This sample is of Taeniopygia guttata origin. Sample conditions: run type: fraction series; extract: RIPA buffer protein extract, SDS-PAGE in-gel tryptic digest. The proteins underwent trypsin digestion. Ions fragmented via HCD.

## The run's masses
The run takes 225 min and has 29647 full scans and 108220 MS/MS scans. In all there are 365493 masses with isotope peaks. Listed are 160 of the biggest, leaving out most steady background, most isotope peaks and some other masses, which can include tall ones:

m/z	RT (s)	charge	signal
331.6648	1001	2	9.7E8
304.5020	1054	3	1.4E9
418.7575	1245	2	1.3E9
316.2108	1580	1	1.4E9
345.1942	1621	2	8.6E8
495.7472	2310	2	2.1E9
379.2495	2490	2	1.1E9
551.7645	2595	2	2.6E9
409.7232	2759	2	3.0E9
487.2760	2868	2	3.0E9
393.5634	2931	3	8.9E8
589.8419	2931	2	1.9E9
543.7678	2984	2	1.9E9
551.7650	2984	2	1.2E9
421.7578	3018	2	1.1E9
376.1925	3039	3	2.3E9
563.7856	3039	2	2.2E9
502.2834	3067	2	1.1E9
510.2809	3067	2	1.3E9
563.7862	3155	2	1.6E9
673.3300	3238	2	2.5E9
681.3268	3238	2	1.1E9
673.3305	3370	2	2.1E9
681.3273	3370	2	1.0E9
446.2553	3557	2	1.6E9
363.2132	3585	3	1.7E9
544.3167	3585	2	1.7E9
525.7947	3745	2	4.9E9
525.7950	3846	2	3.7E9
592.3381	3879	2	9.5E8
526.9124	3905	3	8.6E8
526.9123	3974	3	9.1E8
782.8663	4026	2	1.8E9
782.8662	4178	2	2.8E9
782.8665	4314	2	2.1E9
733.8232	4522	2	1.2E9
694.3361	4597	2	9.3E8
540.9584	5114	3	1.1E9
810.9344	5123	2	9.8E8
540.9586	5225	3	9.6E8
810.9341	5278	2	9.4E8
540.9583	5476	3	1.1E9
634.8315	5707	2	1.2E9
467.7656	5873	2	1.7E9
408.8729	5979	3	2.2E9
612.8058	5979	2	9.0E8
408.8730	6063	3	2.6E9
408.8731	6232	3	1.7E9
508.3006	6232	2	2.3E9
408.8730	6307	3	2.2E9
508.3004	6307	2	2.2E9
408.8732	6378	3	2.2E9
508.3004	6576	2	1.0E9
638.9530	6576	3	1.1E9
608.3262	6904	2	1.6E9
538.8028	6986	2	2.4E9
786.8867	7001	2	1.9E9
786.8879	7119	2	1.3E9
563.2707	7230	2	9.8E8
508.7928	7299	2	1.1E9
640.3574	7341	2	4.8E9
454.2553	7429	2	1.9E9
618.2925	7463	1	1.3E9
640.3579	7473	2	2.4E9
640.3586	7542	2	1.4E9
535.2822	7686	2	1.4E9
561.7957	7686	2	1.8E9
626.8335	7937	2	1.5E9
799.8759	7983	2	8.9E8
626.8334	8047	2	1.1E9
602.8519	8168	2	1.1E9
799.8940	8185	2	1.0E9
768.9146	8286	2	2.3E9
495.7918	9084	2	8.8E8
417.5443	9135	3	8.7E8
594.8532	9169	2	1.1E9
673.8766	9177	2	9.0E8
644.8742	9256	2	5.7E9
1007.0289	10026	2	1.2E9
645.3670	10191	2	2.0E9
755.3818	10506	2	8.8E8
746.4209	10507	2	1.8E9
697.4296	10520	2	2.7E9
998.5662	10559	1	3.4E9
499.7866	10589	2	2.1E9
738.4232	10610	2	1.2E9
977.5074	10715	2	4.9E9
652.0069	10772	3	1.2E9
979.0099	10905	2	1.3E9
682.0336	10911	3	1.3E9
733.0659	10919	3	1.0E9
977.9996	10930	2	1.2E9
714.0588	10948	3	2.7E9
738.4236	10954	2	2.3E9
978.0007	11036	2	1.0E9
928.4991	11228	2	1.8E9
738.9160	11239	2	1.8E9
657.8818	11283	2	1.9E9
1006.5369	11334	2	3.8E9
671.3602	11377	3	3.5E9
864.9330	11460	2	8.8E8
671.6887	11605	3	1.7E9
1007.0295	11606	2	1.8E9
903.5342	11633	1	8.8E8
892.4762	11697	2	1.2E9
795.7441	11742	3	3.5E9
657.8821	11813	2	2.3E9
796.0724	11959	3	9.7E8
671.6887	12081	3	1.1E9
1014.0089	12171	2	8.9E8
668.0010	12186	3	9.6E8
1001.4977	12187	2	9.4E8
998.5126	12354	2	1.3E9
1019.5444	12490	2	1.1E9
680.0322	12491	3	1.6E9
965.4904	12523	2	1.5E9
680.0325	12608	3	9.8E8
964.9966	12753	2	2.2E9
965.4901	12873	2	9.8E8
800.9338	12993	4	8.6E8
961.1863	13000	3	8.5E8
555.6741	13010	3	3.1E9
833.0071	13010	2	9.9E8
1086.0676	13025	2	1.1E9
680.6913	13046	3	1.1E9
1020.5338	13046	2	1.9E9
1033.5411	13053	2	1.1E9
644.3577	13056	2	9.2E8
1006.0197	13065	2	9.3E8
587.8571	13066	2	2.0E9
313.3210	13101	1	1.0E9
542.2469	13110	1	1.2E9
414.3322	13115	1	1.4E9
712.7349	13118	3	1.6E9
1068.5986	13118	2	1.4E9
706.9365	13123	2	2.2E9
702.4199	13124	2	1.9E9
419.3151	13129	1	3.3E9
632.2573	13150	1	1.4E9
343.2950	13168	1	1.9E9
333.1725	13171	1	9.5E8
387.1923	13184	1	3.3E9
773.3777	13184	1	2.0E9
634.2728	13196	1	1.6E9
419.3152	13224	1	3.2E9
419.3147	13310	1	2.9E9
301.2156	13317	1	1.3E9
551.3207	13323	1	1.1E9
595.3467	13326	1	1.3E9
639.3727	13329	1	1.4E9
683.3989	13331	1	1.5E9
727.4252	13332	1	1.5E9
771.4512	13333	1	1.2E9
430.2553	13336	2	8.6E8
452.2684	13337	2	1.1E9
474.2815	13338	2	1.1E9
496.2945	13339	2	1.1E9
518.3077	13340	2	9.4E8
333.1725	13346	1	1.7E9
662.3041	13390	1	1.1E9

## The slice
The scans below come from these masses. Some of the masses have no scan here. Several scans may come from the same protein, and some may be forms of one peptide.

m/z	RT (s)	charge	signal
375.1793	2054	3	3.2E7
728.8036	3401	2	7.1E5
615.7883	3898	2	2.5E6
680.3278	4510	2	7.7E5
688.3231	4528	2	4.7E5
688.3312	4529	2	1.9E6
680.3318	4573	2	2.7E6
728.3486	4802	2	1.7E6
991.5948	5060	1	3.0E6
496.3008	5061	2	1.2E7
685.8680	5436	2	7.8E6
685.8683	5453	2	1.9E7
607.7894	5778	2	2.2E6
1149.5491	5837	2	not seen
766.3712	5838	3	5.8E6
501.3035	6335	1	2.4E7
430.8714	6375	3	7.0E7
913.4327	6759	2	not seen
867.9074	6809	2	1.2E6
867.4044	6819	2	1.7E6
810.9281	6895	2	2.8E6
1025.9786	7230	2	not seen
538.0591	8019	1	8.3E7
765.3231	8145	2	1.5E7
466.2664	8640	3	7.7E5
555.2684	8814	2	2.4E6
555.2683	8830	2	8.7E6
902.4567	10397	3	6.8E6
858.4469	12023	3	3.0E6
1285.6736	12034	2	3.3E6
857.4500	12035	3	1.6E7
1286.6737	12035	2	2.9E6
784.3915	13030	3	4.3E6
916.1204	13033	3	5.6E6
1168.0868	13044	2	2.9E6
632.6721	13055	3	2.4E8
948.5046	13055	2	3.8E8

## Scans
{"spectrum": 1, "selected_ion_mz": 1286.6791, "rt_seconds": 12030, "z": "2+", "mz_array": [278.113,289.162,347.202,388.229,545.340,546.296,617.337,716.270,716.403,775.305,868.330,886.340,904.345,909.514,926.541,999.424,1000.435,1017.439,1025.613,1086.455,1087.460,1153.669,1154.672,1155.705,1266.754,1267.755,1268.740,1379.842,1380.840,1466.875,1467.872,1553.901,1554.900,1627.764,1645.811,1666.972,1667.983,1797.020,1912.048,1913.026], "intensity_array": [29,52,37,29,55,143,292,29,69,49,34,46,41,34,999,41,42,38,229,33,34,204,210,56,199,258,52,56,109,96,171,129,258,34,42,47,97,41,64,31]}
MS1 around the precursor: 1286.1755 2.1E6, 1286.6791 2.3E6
ID: TSIDDQDELSSLLQVPLVAGTVNR isolated at M+2 - 0.99
Fragment assignments: 289.162: y2 | 388.229: y3 | 546.296: y5 | 617.337: y6 | 716.403: y7 | 775.305: b7 | 886.340: b8-H2O | 904.345: b8 | 909.514: y9-NH3 | 926.541: y9 | 999.424: b9-H2O | 1000.435: b9-H2O iso1 | 1017.439: b9 | 1025.613: y10 | 1086.455: b10-H2O | 1087.460: b10-NH3 | 1153.669: y11 | 1154.672: y11 iso1 | 1266.754: y12 | 1267.755: y12 iso1 | 1379.842: y13 | 1380.840: y13 iso1 | 1466.875: y14 | 1467.872: y14 iso1 | 1553.901: y15 | 1554.900: y15 iso1 | 1627.764: b15-NH3 | 1666.972: y16 | 1667.983: y16 iso1

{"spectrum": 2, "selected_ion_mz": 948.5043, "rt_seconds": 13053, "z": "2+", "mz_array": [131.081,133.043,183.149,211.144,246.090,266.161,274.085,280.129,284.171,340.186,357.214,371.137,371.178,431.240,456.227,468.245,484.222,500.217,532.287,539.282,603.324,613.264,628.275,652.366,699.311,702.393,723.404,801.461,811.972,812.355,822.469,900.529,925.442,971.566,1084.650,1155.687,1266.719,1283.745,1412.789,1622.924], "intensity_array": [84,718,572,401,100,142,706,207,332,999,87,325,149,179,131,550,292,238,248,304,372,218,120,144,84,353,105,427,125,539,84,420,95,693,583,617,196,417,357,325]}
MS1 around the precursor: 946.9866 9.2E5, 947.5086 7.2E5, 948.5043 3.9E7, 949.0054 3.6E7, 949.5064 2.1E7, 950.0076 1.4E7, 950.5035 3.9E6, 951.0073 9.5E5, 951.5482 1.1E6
ID: (ac)-AC(cam)PLEQALAVVVATFHK - 0.99
Fragment assignments: 133.043: immonium C(cam) | 183.149: int PL-CO | 211.144: int PL | 246.090: a2 | 266.161: y2-H2O | 274.085: b2 | 284.171: y2 | 340.186: int PLE | 371.137: b3 | 431.240: y3 | 456.227: a4 | 468.245: int PLEQ | 484.222: b4 | 500.217: int C(cam)PLE | 532.287: y4 | 539.282: int PLEQA | 603.324: y5 | 613.264: b5 | 652.366: int PLEQAL | 702.393: y6 | 801.461: y7 | 811.972: y15^2+ | 812.355: b7 | 900.529: y8 | 925.442: b8 | 971.566: y9 | 1084.650: y10 | 1155.687: y11 | 1266.719: y12-NH3 | 1283.745: y12 | 1412.789: y13 | 1622.924: y15

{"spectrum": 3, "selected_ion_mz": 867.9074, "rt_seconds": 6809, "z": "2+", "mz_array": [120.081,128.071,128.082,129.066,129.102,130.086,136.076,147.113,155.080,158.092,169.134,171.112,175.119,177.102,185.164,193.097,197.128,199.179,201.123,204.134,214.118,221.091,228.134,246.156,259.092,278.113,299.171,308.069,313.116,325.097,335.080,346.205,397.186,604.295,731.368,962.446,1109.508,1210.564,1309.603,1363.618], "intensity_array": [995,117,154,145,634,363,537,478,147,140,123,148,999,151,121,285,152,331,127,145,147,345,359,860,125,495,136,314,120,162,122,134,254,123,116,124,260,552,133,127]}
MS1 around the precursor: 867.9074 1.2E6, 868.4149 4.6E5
ID: GYGFVTFETQEEAQK isolated at M+1 - 0.99
Fragment assignments: 120.081: immonium F | 129.102: y1-H2O | 130.086: y1-NH3 | 136.076: immonium Y | 147.113: y1 | 193.097: a2 | 201.123: int VT | 221.091: b2 | 259.092: int EE | 278.113: b3 | 346.205: y3 | 604.295: y5 | 962.446: y8 | 1109.508: y9 | 1210.564: y10 | 1309.603: y11

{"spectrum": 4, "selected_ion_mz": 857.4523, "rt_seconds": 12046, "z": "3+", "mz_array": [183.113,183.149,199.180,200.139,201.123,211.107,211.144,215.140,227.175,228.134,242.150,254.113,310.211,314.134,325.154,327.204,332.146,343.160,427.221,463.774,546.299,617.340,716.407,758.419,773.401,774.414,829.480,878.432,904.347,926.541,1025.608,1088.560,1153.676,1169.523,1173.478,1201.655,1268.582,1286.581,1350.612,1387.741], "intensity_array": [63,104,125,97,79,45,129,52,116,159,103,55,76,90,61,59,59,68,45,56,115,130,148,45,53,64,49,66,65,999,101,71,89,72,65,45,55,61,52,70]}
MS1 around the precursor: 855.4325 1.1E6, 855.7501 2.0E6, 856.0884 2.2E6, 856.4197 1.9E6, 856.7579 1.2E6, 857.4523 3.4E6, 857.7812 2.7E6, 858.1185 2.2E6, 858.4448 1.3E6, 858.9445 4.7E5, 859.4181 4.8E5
ID: TSIDDQDELSSLLQVPLVAGTVNR - 0.90
Fragment assignments: 183.113: int SI-H2O | 183.149: int PL-CO | 199.180: int LL-CO | 200.139: int QV-CO | 201.123: int SI | 211.144: int PL | 227.175: int LL | 228.134: int QV | 242.150: int LQ | 310.211: int VPL | 463.774: y9^2+ | 546.299: y5 | 617.340: y6 | 716.407: y7 | 829.480: y8 | 904.347: b8 | 926.541: y9 | 1025.608: y10 | 1153.676: y11 | 1173.478: b11-H2O | 1286.581: b12-H2O

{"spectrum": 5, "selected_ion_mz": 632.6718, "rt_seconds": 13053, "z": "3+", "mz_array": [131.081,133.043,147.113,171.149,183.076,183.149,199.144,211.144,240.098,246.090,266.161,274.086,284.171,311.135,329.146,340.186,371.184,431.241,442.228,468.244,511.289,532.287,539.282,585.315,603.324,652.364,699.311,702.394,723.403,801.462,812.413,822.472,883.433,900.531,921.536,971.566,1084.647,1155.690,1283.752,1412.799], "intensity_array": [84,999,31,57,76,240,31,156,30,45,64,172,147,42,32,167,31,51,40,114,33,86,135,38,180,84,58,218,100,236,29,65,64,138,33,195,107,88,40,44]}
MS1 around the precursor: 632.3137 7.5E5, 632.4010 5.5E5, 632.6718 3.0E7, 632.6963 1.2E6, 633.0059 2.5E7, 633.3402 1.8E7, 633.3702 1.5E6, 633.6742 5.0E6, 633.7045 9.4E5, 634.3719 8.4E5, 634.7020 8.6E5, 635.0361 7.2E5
Same neutral mass as scan 2, at another charge and at about the same time. The peaks in common include that scan's y6, y7, y8, y9, y10, y11, y12 and y13.
ID: (ac)-AC(cam)PLEQALAVVVATFHK - 0.99
Fragment assignments: 133.043: immonium C(cam) | 147.113: y1 | 246.090: a2 | 266.161: y2-H2O | 274.086: b2 | 284.171: y2 | 311.135: int EQA-H2O | 329.146: int EQA | 340.186: int PLE | 431.241: y3 | 442.228: int LEQA | 468.244: int PLEQ | 532.287: y4 | 539.282: int PLEQA | 585.315: y5-H2O | 603.324: y5 | 652.364: int PLEQAL | 702.394: y6 | 801.462: y7 | 900.531: y8 | 971.566: y9 | 1084.647: y10 | 1155.690: y11 | 1283.752: y12 | 1412.799: y13

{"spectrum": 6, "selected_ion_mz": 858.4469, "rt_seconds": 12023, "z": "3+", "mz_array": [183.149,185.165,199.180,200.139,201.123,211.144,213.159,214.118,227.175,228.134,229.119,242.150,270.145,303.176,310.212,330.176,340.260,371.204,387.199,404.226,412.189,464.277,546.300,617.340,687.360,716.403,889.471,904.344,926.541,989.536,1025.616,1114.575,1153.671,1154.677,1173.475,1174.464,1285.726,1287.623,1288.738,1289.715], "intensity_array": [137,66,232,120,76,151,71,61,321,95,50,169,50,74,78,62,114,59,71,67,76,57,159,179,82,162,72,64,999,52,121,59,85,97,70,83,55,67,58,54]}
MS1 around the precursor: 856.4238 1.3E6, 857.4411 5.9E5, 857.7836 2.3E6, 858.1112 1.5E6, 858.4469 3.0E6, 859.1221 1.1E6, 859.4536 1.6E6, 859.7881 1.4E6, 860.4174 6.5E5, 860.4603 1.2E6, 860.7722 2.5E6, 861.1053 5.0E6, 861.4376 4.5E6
ID: TSIDDQDELSSLLQVPLVAGTVNR isolated at M+3 - 0.80 or TSIDDQ(deam)DELSSLLQVPLVAGTVNR isolated at M+2 - 0.10
The extra dalton could be deamidation or an isotope peak.
Fragment assignments, taking the likeliest candidate: 183.149: int PL-CO | 185.165: int LV-CO | 199.180: int LL-CO | 200.139: int QV-CO | 201.123: int SI | 211.144: int PL | 213.159: int LV | 214.118: int VN | 227.175: int LL | 228.134: int QV | 229.119: int ID | 242.150: int LQ | 310.212: int VPL | 371.204: y3-NH3 | 546.300: y5 | 617.340: y6 | 716.403: y7 | 904.344: b8 | 926.541: y9 | 1025.616: y10 | 1153.671: y11 | 1154.677: y11 iso1 | 1173.475: b11-H2O | 1174.464: b11-NH3

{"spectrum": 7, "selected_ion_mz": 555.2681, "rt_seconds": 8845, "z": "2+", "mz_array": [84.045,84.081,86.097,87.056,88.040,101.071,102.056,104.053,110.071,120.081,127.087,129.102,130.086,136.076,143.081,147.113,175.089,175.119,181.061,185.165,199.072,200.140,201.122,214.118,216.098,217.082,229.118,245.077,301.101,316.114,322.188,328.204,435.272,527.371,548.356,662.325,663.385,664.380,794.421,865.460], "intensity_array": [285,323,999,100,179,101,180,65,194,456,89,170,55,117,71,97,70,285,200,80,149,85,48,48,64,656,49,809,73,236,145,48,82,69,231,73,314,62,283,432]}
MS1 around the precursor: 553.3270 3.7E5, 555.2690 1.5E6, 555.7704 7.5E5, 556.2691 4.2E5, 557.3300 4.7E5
ID: DEAMDLLFR - 0.99
Fragment assignments: 84.045: immonium E-H2O | 86.097: immonium L/I | 88.040: a1 | 102.056: immonium E | 104.053: immonium M | 120.081: immonium F | 175.119: y1 | 201.122: int DL-CO | 217.082: a2 | 229.118: int DL | 245.077: b2 | 316.114: b3 | 322.188: y2 | 435.272: y3 | 548.356: y4 | 663.385: y5 | 794.421: y6 | 865.460: y7

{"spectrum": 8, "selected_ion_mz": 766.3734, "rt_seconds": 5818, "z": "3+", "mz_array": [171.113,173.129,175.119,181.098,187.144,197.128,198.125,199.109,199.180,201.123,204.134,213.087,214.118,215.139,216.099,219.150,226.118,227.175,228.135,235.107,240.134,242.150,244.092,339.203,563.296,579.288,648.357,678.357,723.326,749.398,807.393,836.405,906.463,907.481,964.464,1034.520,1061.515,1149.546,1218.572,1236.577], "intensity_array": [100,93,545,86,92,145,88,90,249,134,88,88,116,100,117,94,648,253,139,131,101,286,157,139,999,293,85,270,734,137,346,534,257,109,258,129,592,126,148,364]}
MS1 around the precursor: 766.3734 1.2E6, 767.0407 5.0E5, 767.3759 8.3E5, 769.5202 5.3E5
ID: LQAEHVEVQDSPQLC(cam)PGSFR - 0.99
Fragment assignments: 175.119: y1 | 216.099: int QD-CO | 226.118: int PQ | 228.135: int VQ | 235.107: int SF | 242.150: b2 | 244.092: int QD | 339.203: int PQL | 563.296: y5 | 579.288: b5 | 678.357: b6 | 723.326: y6 | 807.393: b7 | 836.405: y7 | 906.463: b8 | 964.464: y8 | 1034.520: b9 | 1061.515: y9 | 1149.546: b10 | 1218.572: b11-H2O | 1236.577: b11

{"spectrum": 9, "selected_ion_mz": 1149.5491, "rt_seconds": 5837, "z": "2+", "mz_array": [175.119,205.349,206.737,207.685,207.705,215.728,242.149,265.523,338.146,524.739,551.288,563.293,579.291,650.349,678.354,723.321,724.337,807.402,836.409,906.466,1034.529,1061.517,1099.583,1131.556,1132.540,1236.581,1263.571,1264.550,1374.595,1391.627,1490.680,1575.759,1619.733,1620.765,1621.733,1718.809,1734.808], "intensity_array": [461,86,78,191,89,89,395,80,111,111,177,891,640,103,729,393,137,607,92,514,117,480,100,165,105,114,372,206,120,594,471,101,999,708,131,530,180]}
ID: LQAEHVEVQDSPQLC(cam)PGSFR isolated at M+1 - 0.99
Fragment assignments: 175.119: y1 | 242.149: b2 | 338.146: int AEH | 551.288: a5 | 563.293: y5 | 579.291: b5 | 678.354: b6 | 723.321: y6 | 807.402: b7 | 836.409: y7 | 906.466: b8 | 1034.529: b9 | 1061.517: y9 | 1131.556: b10-H2O | 1132.540: b10-NH3 | 1236.581: b11 | 1263.571: y11 | 1374.595: y12-NH3 | 1391.627: y12 | 1490.680: y13 | 1619.733: y14 | 1718.809: y15 | 1734.808: b15

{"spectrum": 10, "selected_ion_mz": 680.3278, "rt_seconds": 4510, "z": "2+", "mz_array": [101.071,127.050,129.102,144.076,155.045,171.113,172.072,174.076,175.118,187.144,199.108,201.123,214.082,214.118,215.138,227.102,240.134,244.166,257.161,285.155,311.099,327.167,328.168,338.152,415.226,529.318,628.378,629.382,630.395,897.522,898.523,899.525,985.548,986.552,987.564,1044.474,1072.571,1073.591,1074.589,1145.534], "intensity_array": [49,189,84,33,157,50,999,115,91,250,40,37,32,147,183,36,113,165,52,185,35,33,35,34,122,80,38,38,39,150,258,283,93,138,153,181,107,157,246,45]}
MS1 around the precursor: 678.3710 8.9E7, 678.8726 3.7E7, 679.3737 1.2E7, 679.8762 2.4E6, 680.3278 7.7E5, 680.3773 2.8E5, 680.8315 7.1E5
ID: TLTPEQWEAER - 0.90
Fragment assignments: 101.071: immonium Q | 175.118: y1 | 187.144: a2 | 215.138: b2 | 1044.474: y8 | 1145.534: y9

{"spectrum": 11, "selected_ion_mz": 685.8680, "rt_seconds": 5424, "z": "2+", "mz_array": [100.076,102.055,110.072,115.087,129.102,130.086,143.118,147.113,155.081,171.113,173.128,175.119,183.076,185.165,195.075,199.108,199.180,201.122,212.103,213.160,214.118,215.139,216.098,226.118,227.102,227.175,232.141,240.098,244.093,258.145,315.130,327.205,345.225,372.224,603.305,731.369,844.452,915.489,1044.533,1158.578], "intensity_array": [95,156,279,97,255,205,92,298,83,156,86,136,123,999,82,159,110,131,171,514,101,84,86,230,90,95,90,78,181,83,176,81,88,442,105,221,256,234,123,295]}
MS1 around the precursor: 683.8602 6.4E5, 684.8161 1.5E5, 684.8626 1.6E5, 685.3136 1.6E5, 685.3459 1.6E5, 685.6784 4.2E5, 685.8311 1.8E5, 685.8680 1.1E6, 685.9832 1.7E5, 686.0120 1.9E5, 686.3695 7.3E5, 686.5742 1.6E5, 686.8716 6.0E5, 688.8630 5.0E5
ID: LVNEALQEELGR - 0.99
Fragment assignments: 102.055: immonium E | 143.118: int LG-CO | 171.113: int LG | 175.119: y1 | 185.165: a2 | 213.160: b2 | 214.118: int VN | 216.098: int NE-CO | 232.141: y2 | 244.093: int NE | 315.130: int NEA | 327.205: b3 | 345.225: y3 | 603.305: y5 | 731.369: y6 | 844.452: y7 | 915.489: y8 | 1044.533: y9 | 1158.578: y10

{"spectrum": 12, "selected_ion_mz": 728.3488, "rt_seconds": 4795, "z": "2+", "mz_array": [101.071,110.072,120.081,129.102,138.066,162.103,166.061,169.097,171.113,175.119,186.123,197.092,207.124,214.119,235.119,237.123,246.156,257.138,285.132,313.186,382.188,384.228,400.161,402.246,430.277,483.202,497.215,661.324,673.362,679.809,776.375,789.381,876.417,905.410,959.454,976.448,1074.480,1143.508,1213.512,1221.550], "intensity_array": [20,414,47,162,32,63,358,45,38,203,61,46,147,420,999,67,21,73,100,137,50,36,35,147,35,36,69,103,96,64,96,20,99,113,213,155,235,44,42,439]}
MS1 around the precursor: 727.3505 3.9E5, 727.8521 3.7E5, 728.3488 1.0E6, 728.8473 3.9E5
ID: unidentified

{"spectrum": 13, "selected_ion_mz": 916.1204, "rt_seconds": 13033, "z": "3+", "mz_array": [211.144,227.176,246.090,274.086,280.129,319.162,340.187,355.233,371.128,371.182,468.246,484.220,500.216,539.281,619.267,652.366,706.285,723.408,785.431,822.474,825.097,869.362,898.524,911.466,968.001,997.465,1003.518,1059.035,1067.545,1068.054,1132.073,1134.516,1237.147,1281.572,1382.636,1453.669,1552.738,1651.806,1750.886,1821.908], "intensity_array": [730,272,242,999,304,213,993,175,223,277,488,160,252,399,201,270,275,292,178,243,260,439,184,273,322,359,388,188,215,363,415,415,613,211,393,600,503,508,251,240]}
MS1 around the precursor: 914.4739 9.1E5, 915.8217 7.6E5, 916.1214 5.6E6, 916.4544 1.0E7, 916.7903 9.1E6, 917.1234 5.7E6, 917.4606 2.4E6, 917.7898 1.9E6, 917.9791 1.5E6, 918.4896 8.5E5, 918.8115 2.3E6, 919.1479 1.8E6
Relative to scan 2, the neutral mass is about 850.35 Da heavier. Shared peaks include scan 2's b2 and b4. Shifted by that mass: scan 2's y2 to 1134.516 (y10 here), y3 to 1281.572 (y11 here), y4 to 1382.636 (y12 here), y5 to 1453.669 (y13 here), y6 to 1552.738 (y14 here).
ID: (ac)-AC(cam)PLEQALAVVVATFHKYSGNEGDK - 0.99
Fragment assignments: 211.144: int PL | 246.090: a2 | 274.086: b2 | 319.162: y3 | 340.187: int PLE | 355.233: int ALAV | 468.246: int PLEQ | 484.220: b4 | 500.216: int C(cam)PLE | 539.281: int PLEQA | 619.267: y6 | 652.366: int PLEQAL | 825.097: y23^3+ | 869.362: y8 | 911.466: y17^2+ | 968.001: y18^2+ | 997.465: y9 | 1003.518: y19^2+ | 1059.035: y20-NH3^2+ | 1067.545: y20^2+ | 1068.054: y20^2+ iso1 | 1132.073: y21^2+ | 1134.516: y10 | 1237.147: y23^2+ | 1281.572: y11 | 1382.636: y12 | 1453.669: y13 | 1552.738: y14 | 1651.806: y15 | 1750.886: y16 | 1821.908: y17

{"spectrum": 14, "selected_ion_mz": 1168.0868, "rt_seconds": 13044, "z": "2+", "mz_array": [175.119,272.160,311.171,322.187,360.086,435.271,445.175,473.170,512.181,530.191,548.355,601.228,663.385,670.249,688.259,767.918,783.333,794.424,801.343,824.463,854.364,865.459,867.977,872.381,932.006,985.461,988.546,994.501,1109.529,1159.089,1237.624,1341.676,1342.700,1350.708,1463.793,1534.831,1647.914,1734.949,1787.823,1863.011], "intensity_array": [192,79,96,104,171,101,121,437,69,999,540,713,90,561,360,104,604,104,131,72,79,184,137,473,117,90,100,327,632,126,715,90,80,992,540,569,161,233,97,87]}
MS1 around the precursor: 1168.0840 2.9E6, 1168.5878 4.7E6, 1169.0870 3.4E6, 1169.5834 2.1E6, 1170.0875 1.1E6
Compared with scan 7, this peptide measures about 1225.64 Da heavier. The peaks in common include that scan's y1, y2, y3, y4, y5, y6 and y7.
ID: C(pyrocam)SELGASLAILKDEAMDLLFR - 0.70
Fragment assignments: 175.119: y1 | 272.160: int ASL | 322.187: y2 | 360.086: b3 | 435.271: y3 | 445.175: a4 | 473.170: b4 | 512.181: b5-H2O | 530.191: b5 | 548.355: y4 | 601.228: b6 | 663.385: y5 | 670.249: b7-H2O | 688.259: b7 | 767.918: y13^2+ | 783.333: b8-H2O | 794.424: y6 | 801.343: b8 | 824.463: y14^2+ | 854.364: b9-H2O | 865.459: y7 | 867.977: y15^2+ | 872.381: b9 | 932.006: y17^2+ | 985.461: b10 | 988.546: y18^2+ | 994.501: y8 | 1109.529: y9 | 1159.089: prec-H2O^2+ | 1237.624: y10 | 1341.676: b13 | 1350.708: y11 | 1463.793: y12 | 1534.831: y13 | 1647.914: y14 | 1734.949: y15 | 1787.823: b17 | 1863.011: y17

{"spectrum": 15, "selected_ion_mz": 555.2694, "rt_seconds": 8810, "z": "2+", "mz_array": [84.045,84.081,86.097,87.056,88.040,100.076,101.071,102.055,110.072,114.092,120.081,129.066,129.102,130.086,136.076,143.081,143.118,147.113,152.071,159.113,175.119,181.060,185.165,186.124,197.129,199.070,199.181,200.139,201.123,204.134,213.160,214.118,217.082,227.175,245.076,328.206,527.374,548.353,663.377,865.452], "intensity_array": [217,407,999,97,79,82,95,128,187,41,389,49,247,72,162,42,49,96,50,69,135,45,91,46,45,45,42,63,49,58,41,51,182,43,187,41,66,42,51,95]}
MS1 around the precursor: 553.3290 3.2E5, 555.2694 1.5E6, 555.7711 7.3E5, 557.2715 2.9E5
Same precursor as scan 7. Recurring here: scan 7's b2, y1, y4, y5 and y7.
ID: DEAMDLLFR - 0.99
Fragment assignments: 84.045: immonium E-H2O | 86.097: immonium L/I | 88.040: a1 | 102.055: immonium E | 120.081: immonium F | 175.119: y1 | 199.181: int LL-CO | 217.082: a2 | 227.175: int LL | 245.076: b2 | 548.353: y4 | 663.377: y5 | 865.452: y7

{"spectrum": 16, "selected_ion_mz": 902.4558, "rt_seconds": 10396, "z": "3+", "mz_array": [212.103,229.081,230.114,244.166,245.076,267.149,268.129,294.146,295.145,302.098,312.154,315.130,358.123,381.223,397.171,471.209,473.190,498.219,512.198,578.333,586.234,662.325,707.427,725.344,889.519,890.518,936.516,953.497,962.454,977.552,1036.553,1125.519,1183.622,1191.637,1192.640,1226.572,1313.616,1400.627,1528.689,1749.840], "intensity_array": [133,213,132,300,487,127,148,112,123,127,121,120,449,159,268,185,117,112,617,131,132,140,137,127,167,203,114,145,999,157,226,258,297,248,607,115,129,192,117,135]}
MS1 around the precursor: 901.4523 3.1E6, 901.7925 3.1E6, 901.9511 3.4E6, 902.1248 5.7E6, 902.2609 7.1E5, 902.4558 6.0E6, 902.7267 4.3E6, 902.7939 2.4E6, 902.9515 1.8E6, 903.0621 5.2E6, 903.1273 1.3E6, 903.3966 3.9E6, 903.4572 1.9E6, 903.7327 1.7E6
ID: QTVADQVLVGSYC(cam)VFSNQGGIVHPK isolated at M+2 - 0.90
Fragment assignments: 212.103: b2-H2O | 230.114: b2 | 244.166: y2 | 312.154: b3-NH3 | 315.130: int ADQ | 381.223: y3 | 498.219: b5-NH3 | 725.344: b7-NH3 | 936.516: b9-H2O | 1036.553: y10 | 1183.622: y11 | 1749.840: y16

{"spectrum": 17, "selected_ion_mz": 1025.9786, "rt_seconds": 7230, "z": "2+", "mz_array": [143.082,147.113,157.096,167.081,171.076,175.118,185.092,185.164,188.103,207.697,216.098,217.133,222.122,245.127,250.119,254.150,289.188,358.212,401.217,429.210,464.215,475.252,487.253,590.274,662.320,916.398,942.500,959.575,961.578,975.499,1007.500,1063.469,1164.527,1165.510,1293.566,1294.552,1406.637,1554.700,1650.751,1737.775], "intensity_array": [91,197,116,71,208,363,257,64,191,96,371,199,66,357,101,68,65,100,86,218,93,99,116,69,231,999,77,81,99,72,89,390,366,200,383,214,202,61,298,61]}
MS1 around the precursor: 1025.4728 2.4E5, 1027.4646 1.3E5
ID: NTPSPFIETFPNDDGEAAK isolated at M+1 - 0.99
Fragment assignments: 143.082: int AA | 147.113: y1 | 157.096: int PS-CO | 167.081: int PS-H2O | 185.092: int PS | 188.103: a2 | 216.098: b2 | 217.133: int PF-CO | 245.127: int PF | 289.188: y3 | 358.212: int PFI | 429.210: int PSPF | 475.252: y5 | 487.253: int PFIE | 590.274: y6 | 916.398: y9 | 1063.469: y10 | 1164.527: y11 | 1293.566: y12 | 1406.637: y13 | 1650.751: y15 | 1737.775: y16

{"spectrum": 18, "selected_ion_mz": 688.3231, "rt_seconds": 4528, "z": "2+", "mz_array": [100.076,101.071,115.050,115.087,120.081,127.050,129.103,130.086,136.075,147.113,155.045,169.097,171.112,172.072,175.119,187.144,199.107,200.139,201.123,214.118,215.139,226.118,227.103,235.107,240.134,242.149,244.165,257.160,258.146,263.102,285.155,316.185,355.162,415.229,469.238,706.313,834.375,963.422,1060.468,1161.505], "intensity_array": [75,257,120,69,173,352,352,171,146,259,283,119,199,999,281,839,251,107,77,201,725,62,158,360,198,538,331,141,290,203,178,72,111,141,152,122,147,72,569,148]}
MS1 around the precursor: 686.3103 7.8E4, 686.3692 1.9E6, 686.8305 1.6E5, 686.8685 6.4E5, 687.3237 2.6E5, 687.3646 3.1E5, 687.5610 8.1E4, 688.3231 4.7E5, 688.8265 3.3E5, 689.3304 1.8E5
Compared with scan 10, this peptide measures about 15.99 Da heavier. Shared peaks include that scan's b2 and y1. Moved by the same mass: that scan's y8 to 1060.468, y9 to 1161.505.
ID: TLTPEQW(ox)EAER - 0.70
Fragment assignments: 101.071: immonium Q | 175.119: y1 | 187.144: a2 | 215.139: b2 | 316.185: b3 | 355.162: int PEQ | 706.313: y5 | 834.375: y6 | 963.422: y7 | 1060.468: y8 | 1161.505: y9

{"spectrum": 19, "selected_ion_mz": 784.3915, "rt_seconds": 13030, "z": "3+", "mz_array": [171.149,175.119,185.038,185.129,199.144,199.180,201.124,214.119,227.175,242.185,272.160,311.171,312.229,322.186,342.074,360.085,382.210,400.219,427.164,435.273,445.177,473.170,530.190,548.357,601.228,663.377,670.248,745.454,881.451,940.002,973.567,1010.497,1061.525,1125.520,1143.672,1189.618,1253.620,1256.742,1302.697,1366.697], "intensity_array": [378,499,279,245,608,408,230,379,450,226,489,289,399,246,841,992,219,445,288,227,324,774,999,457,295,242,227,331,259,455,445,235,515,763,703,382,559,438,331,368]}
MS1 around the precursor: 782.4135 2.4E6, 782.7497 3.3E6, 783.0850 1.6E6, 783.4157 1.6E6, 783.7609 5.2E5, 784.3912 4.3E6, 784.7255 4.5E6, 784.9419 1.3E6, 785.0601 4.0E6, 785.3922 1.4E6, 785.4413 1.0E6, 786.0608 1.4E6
Compared with scan 15, this peptide measures about 1241.63 Da heavier. Shared peaks include scan 15's y1, y4 and y5.
ID: C(pyrocam)SELGASLAILKDEAM(ox)DLLFR - 0.70
Fragment assignments: 175.119: y1 | 185.129: int LA | 199.180: int IL-CO | 201.124: int SL | 227.175: int IL | 242.185: int LK | 272.160: int ASL | 322.186: y2 | 342.074: b3-H2O | 360.085: b3 | 435.273: y3 | 445.177: a4 | 473.170: b4 | 530.190: b5 | 548.357: y4 | 601.228: b6 | 663.377: y5 | 670.248: b7-H2O | 881.451: y7 | 940.002: y17^2+ | 1010.497: y8 | 1061.525: y9-CH4SO | 1125.520: y9 | 1189.618: y10-CH4SO | 1253.620: y10 | 1302.697: y11-CH4SO | 1366.697: y11

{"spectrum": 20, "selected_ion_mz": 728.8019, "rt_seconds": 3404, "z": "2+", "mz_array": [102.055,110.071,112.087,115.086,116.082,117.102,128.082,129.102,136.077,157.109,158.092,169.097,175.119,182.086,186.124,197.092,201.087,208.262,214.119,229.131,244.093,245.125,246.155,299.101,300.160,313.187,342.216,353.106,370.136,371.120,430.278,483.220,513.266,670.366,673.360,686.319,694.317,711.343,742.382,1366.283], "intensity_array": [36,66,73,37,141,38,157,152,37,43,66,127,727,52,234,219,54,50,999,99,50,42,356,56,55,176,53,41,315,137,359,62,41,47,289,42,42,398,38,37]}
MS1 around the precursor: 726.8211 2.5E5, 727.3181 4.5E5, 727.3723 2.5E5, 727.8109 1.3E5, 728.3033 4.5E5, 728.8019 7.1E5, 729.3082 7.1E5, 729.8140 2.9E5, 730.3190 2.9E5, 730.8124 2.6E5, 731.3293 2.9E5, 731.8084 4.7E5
ID: unknown

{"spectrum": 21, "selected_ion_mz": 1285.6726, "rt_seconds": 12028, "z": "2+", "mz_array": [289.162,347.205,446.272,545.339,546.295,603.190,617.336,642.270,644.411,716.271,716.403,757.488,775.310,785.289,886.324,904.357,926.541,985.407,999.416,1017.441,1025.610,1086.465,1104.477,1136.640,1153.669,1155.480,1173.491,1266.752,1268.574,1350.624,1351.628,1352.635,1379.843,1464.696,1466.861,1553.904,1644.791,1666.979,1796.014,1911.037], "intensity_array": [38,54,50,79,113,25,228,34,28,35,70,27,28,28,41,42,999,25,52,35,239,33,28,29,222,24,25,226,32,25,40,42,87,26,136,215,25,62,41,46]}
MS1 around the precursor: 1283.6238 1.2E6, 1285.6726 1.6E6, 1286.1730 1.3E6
Same neutral mass as scan 4, at another charge and at about the same time. The peaks in common include scan 4's b8, y5, y6, y7, y9, y10 and y11.
ID: TSIDDQDELSSLLQVPLVAGTVNR - 0.99
Fragment assignments: 289.162: y2 | 546.295: y5 | 617.336: y6 | 642.270: b6-H2O | 716.403: y7 | 775.310: b7 | 904.357: b8 | 926.541: y9 | 999.416: b9-H2O | 1017.441: b9 | 1025.610: y10 | 1086.465: b10-H2O | 1104.477: b10 | 1136.640: y11-NH3 | 1153.669: y11 | 1173.491: b11-H2O | 1266.752: y12 | 1379.843: y13 | 1466.861: y14 | 1553.904: y15 | 1644.791: b15 | 1666.979: y16 | 1796.014: y17 | 1911.037: y18

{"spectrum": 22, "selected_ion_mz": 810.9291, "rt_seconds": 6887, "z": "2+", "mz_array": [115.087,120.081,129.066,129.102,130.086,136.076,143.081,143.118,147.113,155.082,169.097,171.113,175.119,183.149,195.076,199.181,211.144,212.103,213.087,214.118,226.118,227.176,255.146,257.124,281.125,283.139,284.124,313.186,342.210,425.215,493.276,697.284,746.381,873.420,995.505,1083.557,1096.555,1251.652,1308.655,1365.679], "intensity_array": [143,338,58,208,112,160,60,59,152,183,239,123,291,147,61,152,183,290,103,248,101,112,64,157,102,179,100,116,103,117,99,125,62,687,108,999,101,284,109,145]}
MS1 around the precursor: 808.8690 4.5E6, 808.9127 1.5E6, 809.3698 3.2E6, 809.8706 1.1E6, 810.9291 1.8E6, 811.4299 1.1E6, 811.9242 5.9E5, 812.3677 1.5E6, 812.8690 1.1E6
ID: AALGGPAPLPQTGWER - 0.90
Fragment assignments: 115.087: a2 | 143.081: b2 | 175.119: y1 | 212.103: int GGP | 226.118: int GPA | 283.139: int GGPA | 313.186: b4 | 873.420: y7 | 1083.557: y9 | 1251.652: y11 | 1308.655: y12 | 1365.679: y13

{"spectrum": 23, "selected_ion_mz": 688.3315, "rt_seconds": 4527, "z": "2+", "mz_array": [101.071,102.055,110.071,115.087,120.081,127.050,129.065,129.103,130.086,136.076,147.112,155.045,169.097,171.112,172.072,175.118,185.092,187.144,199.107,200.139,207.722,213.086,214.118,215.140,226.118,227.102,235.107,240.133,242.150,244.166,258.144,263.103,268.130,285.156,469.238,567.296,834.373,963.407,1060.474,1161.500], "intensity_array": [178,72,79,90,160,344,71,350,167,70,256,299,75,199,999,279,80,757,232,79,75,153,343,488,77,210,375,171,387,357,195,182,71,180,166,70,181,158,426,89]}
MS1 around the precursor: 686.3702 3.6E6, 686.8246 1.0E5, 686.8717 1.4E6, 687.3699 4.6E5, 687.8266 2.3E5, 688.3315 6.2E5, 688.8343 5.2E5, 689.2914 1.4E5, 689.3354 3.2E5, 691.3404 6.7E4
Compared with scan 10, this peptide measures about 16.01 Da heavier. The peaks in common include that scan's b2 and y1. Shifted by that mass: that scan's y8 to 1060.474.
ID: TLTPEQW(ox)EAER - 0.70
Fragment assignments: 101.071: immonium Q | 102.055: immonium E | 175.118: y1 | 187.144: a2 | 215.140: b2 | 834.373: y6 | 963.407: y7 | 1060.474: y8 | 1161.500: y9

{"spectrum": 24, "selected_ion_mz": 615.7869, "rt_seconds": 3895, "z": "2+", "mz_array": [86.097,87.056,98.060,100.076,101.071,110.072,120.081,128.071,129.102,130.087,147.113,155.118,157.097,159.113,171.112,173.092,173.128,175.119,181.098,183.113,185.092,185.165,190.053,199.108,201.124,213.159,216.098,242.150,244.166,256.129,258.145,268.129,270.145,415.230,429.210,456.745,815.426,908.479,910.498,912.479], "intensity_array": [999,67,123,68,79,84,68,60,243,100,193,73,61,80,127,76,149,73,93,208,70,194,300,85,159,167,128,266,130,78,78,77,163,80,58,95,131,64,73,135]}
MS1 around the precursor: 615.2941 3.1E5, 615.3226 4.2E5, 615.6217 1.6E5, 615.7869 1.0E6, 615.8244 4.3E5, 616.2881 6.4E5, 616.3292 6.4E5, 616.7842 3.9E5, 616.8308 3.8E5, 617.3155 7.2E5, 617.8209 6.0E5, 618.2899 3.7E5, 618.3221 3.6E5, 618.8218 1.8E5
ID: (ac)-M(ox)EPPTAEELR - 0.90
Fragment assignments: 86.097: immonium L/I | 175.119: y1 | 190.053: b1 | 270.145: int PTA | 456.745: y8^2+ | 815.426: y7 | 912.479: y8

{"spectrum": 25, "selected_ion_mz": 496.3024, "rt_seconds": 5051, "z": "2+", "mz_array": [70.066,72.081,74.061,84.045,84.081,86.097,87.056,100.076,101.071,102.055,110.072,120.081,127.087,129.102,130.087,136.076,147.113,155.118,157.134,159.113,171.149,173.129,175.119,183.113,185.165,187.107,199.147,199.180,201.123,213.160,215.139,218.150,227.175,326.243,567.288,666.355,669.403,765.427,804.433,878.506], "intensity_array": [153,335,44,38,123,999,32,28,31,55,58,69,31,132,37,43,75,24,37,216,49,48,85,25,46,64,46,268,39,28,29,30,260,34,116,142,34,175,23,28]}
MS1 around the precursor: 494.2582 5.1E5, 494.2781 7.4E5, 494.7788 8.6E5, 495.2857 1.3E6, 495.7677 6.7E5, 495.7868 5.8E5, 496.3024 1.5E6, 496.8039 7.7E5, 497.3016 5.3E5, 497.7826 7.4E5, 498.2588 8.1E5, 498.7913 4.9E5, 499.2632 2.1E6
ID: LLVVSGTFR - 0.99
Fragment assignments: 72.081: immonium V | 74.061: immonium T | 86.097: immonium L/I | 120.081: immonium F | 159.113: int VS-CO | 175.119: y1 | 185.165: int LV-CO | 187.107: int VS | 199.180: a2 | 213.160: int LV | 227.175: b2 | 326.243: b3 | 567.288: y5 | 666.355: y6 | 765.427: y7 | 878.506: y8

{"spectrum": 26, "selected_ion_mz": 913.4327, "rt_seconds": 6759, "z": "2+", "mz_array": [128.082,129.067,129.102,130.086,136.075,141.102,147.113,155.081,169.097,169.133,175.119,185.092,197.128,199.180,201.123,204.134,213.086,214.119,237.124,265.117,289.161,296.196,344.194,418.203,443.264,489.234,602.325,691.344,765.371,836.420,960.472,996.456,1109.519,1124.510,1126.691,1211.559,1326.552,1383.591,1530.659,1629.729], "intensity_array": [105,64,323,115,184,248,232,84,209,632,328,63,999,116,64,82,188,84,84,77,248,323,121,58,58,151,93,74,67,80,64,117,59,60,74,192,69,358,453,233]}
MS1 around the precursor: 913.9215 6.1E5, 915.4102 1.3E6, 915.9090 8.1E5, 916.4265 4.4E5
ID: VPVFGS(fo)SQC(cam)AYLAENR - 0.85
Fragment assignments: 136.075: immonium Y | 169.133: a2 | 175.119: y1 | 197.128: b2 | 289.161: y2 | 296.196: b3 | 344.194: int PVF | 418.203: y3 | 443.264: b4 | 602.325: y5 | 836.420: y7 | 996.456: y8 | 1124.510: y9 | 1383.591: y12 | 1530.659: y13 | 1629.729: y14

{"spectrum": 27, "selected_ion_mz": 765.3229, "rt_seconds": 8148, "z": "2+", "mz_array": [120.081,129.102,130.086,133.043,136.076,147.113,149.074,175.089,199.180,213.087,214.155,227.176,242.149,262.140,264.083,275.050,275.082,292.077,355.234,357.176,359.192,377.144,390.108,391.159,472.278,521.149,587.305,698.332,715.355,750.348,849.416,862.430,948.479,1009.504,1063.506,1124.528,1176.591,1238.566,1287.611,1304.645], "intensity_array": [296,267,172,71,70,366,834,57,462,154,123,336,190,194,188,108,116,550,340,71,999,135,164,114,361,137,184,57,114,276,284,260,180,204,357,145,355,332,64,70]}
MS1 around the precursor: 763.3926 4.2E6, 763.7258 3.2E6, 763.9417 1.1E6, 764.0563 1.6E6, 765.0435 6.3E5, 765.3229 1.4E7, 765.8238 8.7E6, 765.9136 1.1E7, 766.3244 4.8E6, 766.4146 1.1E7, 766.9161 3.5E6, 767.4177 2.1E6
ID: MC(cam)NDFFQDLPDK - 0.99
Fragment assignments: 120.081: immonium F | 129.102: y1-H2O | 130.086: y1-NH3 | 133.043: immonium C(cam) | 147.113: y1 | 213.087: int PD | 262.140: y2 | 264.083: a2 | 275.082: int C(cam)N | 292.077: b2 | 357.176: int QDL | 359.192: y3 | 377.144: int NDF | 390.108: int C(cam)ND | 391.159: int FQD | 472.278: y4 | 521.149: b4 | 587.305: y5 | 698.332: y6-NH3 | 715.355: y6 | 862.430: y7 | 1009.504: y8 | 1124.528: y9 | 1238.566: y10

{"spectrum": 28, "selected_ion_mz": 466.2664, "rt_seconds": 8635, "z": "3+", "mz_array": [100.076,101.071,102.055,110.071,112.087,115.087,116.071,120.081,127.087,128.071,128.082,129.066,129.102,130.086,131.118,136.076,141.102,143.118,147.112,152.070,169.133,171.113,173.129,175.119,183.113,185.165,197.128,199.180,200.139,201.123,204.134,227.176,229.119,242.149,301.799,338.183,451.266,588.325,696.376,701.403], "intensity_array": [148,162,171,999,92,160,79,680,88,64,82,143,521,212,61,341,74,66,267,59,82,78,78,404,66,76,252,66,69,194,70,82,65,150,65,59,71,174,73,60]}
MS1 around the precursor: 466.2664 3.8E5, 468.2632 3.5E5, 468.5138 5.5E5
ID: HGILQFLHIYR - 0.99
Fragment assignments: 101.071: immonium Q | 110.071: immonium H | 112.087: immonium R-NH3 | 120.081: immonium F | 136.076: immonium Y | 143.118: int GI-CO | 171.113: int GI | 175.119: y1 | 199.180: int IL-CO | 227.176: int IL | 242.149: int LQ | 338.183: y2 | 451.266: y3 | 588.325: y4 | 696.376: b6 | 701.403: y5

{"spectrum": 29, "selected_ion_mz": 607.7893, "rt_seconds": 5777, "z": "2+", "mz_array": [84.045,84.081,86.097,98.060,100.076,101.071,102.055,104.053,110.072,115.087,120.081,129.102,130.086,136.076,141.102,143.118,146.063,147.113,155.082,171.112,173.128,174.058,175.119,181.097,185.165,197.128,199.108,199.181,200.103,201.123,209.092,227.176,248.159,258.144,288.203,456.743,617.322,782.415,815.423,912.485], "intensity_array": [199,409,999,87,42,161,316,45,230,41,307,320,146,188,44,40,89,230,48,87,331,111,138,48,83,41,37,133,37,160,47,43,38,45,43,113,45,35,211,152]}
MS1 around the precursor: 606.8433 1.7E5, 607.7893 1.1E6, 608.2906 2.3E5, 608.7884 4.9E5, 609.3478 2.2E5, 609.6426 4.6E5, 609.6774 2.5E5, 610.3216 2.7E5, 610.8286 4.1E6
Against scan 24, the neutral mass is about 16.00 Da lighter. Shared peaks include that scan's y1, y7, y8 and y8^2+. Moved by the same mass: scan 24's b1 to 174.058.
ID: (ac)-MEPPTAEELR - 0.99
Fragment assignments: 84.045: immonium E-H2O | 86.097: immonium L/I | 102.055: immonium E | 104.053: immonium M | 146.063: a1 | 174.058: b1 | 175.119: y1 | 288.203: y2 | 456.743: y8^2+ | 617.322: y5 | 815.423: y7 | 912.485: y8

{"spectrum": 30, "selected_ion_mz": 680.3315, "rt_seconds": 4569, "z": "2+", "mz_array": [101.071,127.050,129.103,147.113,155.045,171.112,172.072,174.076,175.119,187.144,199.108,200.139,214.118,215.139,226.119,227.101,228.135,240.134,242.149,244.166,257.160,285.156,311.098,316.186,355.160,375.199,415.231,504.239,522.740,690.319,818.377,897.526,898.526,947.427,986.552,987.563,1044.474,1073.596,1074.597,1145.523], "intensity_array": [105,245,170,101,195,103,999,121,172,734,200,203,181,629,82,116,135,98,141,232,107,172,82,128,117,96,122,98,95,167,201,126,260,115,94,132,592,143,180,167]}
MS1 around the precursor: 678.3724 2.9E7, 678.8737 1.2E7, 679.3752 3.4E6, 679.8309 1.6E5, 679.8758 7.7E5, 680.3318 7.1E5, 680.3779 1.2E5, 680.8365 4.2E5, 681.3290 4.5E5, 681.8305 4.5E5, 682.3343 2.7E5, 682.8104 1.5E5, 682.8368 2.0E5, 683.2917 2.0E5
The same precursor as scan 10. Recurring here: that scan's b2, y1, y8 and y9.
ID: TLTPEQWEAER - 0.99
Fragment assignments: 101.071: immonium Q | 175.119: y1 | 187.144: a2 | 215.139: b2 | 316.186: b3 | 355.160: int PEQ | 375.199: y3 | 504.239: y4 | 522.740: y8^2+ | 690.319: y5 | 818.377: y6 | 947.427: y7 | 1044.474: y8 | 1145.523: y9

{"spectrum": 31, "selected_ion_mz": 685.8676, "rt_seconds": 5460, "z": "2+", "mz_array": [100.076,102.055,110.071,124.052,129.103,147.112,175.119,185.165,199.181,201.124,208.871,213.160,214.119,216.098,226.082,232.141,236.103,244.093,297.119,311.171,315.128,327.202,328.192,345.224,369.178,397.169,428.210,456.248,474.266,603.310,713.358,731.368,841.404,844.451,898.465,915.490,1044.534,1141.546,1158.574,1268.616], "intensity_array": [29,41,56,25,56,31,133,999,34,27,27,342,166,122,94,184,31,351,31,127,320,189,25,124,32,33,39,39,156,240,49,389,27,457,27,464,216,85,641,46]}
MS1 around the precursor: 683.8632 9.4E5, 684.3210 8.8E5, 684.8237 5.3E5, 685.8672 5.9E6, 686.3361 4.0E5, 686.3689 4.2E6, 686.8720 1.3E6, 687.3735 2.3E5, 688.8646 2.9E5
The same precursor as scan 11. Recurring here: that scan's y2, y3, y5, y6, y7, y8, y9 and y10.
ID: LVNEALQEELGR - 0.99
Fragment assignments: 102.055: immonium E | 175.119: y1 | 185.165: a2 | 213.160: b2 | 214.119: int VN | 216.098: int NE-CO | 226.082: int NE-H2O | 232.141: y2 | 244.093: int NE | 297.119: int NEA-H2O | 315.128: int NEA | 327.202: b3 | 345.224: y3 | 456.248: b4 | 474.266: y4 | 603.310: y5 | 713.358: y6-H2O | 731.368: y6 | 844.451: y7 | 898.465: y8-NH3 | 915.490: y8 | 1044.534: y9 | 1141.546: y10-NH3 | 1158.574: y10

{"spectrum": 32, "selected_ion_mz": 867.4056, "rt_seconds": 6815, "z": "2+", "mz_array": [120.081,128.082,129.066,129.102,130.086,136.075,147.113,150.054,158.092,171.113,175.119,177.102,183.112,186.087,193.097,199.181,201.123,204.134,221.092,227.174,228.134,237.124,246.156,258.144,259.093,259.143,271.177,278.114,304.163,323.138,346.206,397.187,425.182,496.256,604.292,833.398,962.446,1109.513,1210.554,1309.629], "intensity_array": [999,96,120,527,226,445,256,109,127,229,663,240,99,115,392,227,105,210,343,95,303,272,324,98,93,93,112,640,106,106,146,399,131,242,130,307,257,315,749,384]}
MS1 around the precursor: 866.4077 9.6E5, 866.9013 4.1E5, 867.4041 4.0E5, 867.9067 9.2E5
ID: GYGFVTFETQEEAQK - 0.99
Fragment assignments: 120.081: immonium F | 129.102: y1-H2O | 130.086: y1-NH3 | 136.075: immonium Y | 147.113: y1 | 183.112: int VT-H2O | 193.097: a2 | 201.123: int VT | 221.092: b2 | 258.144: y2-NH3 | 259.093: int EE | 278.114: b3 | 304.163: int GFV | 346.206: y3 | 397.187: a4 | 425.182: b4 | 604.292: y5 | 833.398: y7 | 962.446: y8 | 1109.513: y9 | 1210.554: y10 | 1309.629: y11

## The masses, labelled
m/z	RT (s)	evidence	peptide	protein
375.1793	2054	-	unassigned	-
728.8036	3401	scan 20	unassigned	-
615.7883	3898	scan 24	(ac)-M(ox)EPPTAEELR	Putative solution structure of the Bola-Like protein chain A variant 1 (B5FZA0)
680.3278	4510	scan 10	TLTPEQWEAER	Putative solution structure of the Bola-Like protein chain A variant 1 (B5FZA0)
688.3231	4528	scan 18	TLTPEQW(ox)EAER (uncertain)	Putative solution structure of the Bola-Like protein chain A variant 1 (B5FZA0), if the peptide is right
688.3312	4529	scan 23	TLTPEQW(ox)EAER (uncertain)	Putative solution structure of the Bola-Like protein chain A variant 1 (B5FZA0), if the peptide is right
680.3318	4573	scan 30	TLTPEQWEAER	Putative solution structure of the Bola-Like protein chain A variant 1 (B5FZA0)
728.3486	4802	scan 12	unassigned	-
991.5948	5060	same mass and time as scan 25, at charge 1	LLVVSGTFR	Putative solution structure of the Bola-Like protein chain A variant 1 (B5FZA0)
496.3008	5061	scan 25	LLVVSGTFR	Putative solution structure of the Bola-Like protein chain A variant 1 (B5FZA0)
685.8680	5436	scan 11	LVNEALQEELGR	Putative solution structure of the Bola-Like protein chain A variant 1 (B5FZA0)
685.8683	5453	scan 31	LVNEALQEELGR	Putative solution structure of the Bola-Like protein chain A variant 1 (B5FZA0)
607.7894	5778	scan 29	(ac)-MEPPTAEELR	Putative solution structure of the Bola-Like protein chain A variant 1 (B5FZA0)
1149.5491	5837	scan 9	LQAEHVEVQDSPQLC(cam)PGSFR isolated at M+1	Putative solution structure of the Bola-Like protein chain A variant 1 (B5FZA0)
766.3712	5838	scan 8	LQAEHVEVQDSPQLC(cam)PGSFR	Putative solution structure of the Bola-Like protein chain A variant 1 (B5FZA0)
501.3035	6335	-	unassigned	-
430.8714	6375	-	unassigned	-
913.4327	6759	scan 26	VPVFGS(fo)SQC(cam)AYLAENR	C-type lectin domain-containing protein (A0A674HLX0)
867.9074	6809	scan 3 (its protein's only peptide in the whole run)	GYGFVTFETQEEAQK isolated at M+1	BOLL (rests on one peptide)
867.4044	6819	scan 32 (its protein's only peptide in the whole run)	GYGFVTFETQEEAQK	BOLL (rests on one peptide)
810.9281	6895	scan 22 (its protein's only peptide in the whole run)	AALGGPAPLPQTGWER	TIMMDC1 (rests on one peptide)
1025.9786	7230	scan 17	NTPSPFIETFPNDDGEAAK isolated at M+1	GCLC
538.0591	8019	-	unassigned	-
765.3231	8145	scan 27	MC(cam)NDFFQDLPDK	Protein S100-A4 (H0Z1G5)
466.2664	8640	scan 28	HGILQFLHIYR	GCLC
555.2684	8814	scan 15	DEAMDLLFR	C-type lectin domain-containing protein (A0A674HLX0)
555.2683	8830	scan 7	DEAMDLLFR	C-type lectin domain-containing protein (A0A674HLX0)
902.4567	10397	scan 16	QTVADQVLVGSYC(cam)VFSNQGGIVHPK isolated at M+2	EIF6
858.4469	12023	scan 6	TSIDDQDELSSLLQVPLVAGTVNR isolated at M+3 (uncertain)	EIF6
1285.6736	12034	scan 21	TSIDDQDELSSLLQVPLVAGTVNR	EIF6
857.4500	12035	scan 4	TSIDDQDELSSLLQVPLVAGTVNR	EIF6
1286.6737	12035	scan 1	TSIDDQDELSSLLQVPLVAGTVNR isolated at M+2	EIF6
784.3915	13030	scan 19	C(pyrocam)SELGASLAILKDEAM(ox)DLLFR (uncertain)	C-type lectin domain-containing protein (A0A674HLX0), if the peptide is right
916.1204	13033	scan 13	(ac)-AC(cam)PLEQALAVVVATFHKYSGNEGDK	Protein S100-A4 (H0Z1G5)
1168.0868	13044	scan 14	C(pyrocam)SELGASLAILKDEAMDLLFR (uncertain)	C-type lectin domain-containing protein (A0A674HLX0), if the peptide is right
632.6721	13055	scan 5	(ac)-AC(cam)PLEQALAVVVATFHK	Protein S100-A4 (H0Z1G5)
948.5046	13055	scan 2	(ac)-AC(cam)PLEQALAVVVATFHK	Protein S100-A4 (H0Z1G5)

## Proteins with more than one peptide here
- Scans 1, 4, 6, 16 and 21: 2 peptides of Eukaryotic translation initiation factor 6 (EIF6, H0YZL0). These scans cover residues 232-280 of its 337 residues.
- Scans 2, 5, 13 and 27: 3 peptides of Protein S100-A4 (LOC115498500, H0Z1G5). These scans cover residues 2-26 and 84-95 of its 100 residues.
- Scans 7, 15 and 26: 2 peptides of C-type lectin domain-containing protein (A0A674HLX0). These scans cover residues 172-180 and 210-225 of its 246 residues. Scans 14 and 19 may belong here too.
- Scans 8, 9, 10, 11, 24, 25, 29, 30 and 31: 5 peptides of Putative solution structure of the Bola-Like protein chain A variant 1 (B5FZA0). These scans cover residues 1-10, 17-45, 55-66 and 74-84 of its 88 residues. Scans 18 and 23 may belong here too.
- Scans 17 and 28: 2 peptides of Glutamate--cysteine ligase (GCLC, H0ZRK0). These scans cover residues 25-35 and 212-230 of its 636 residues.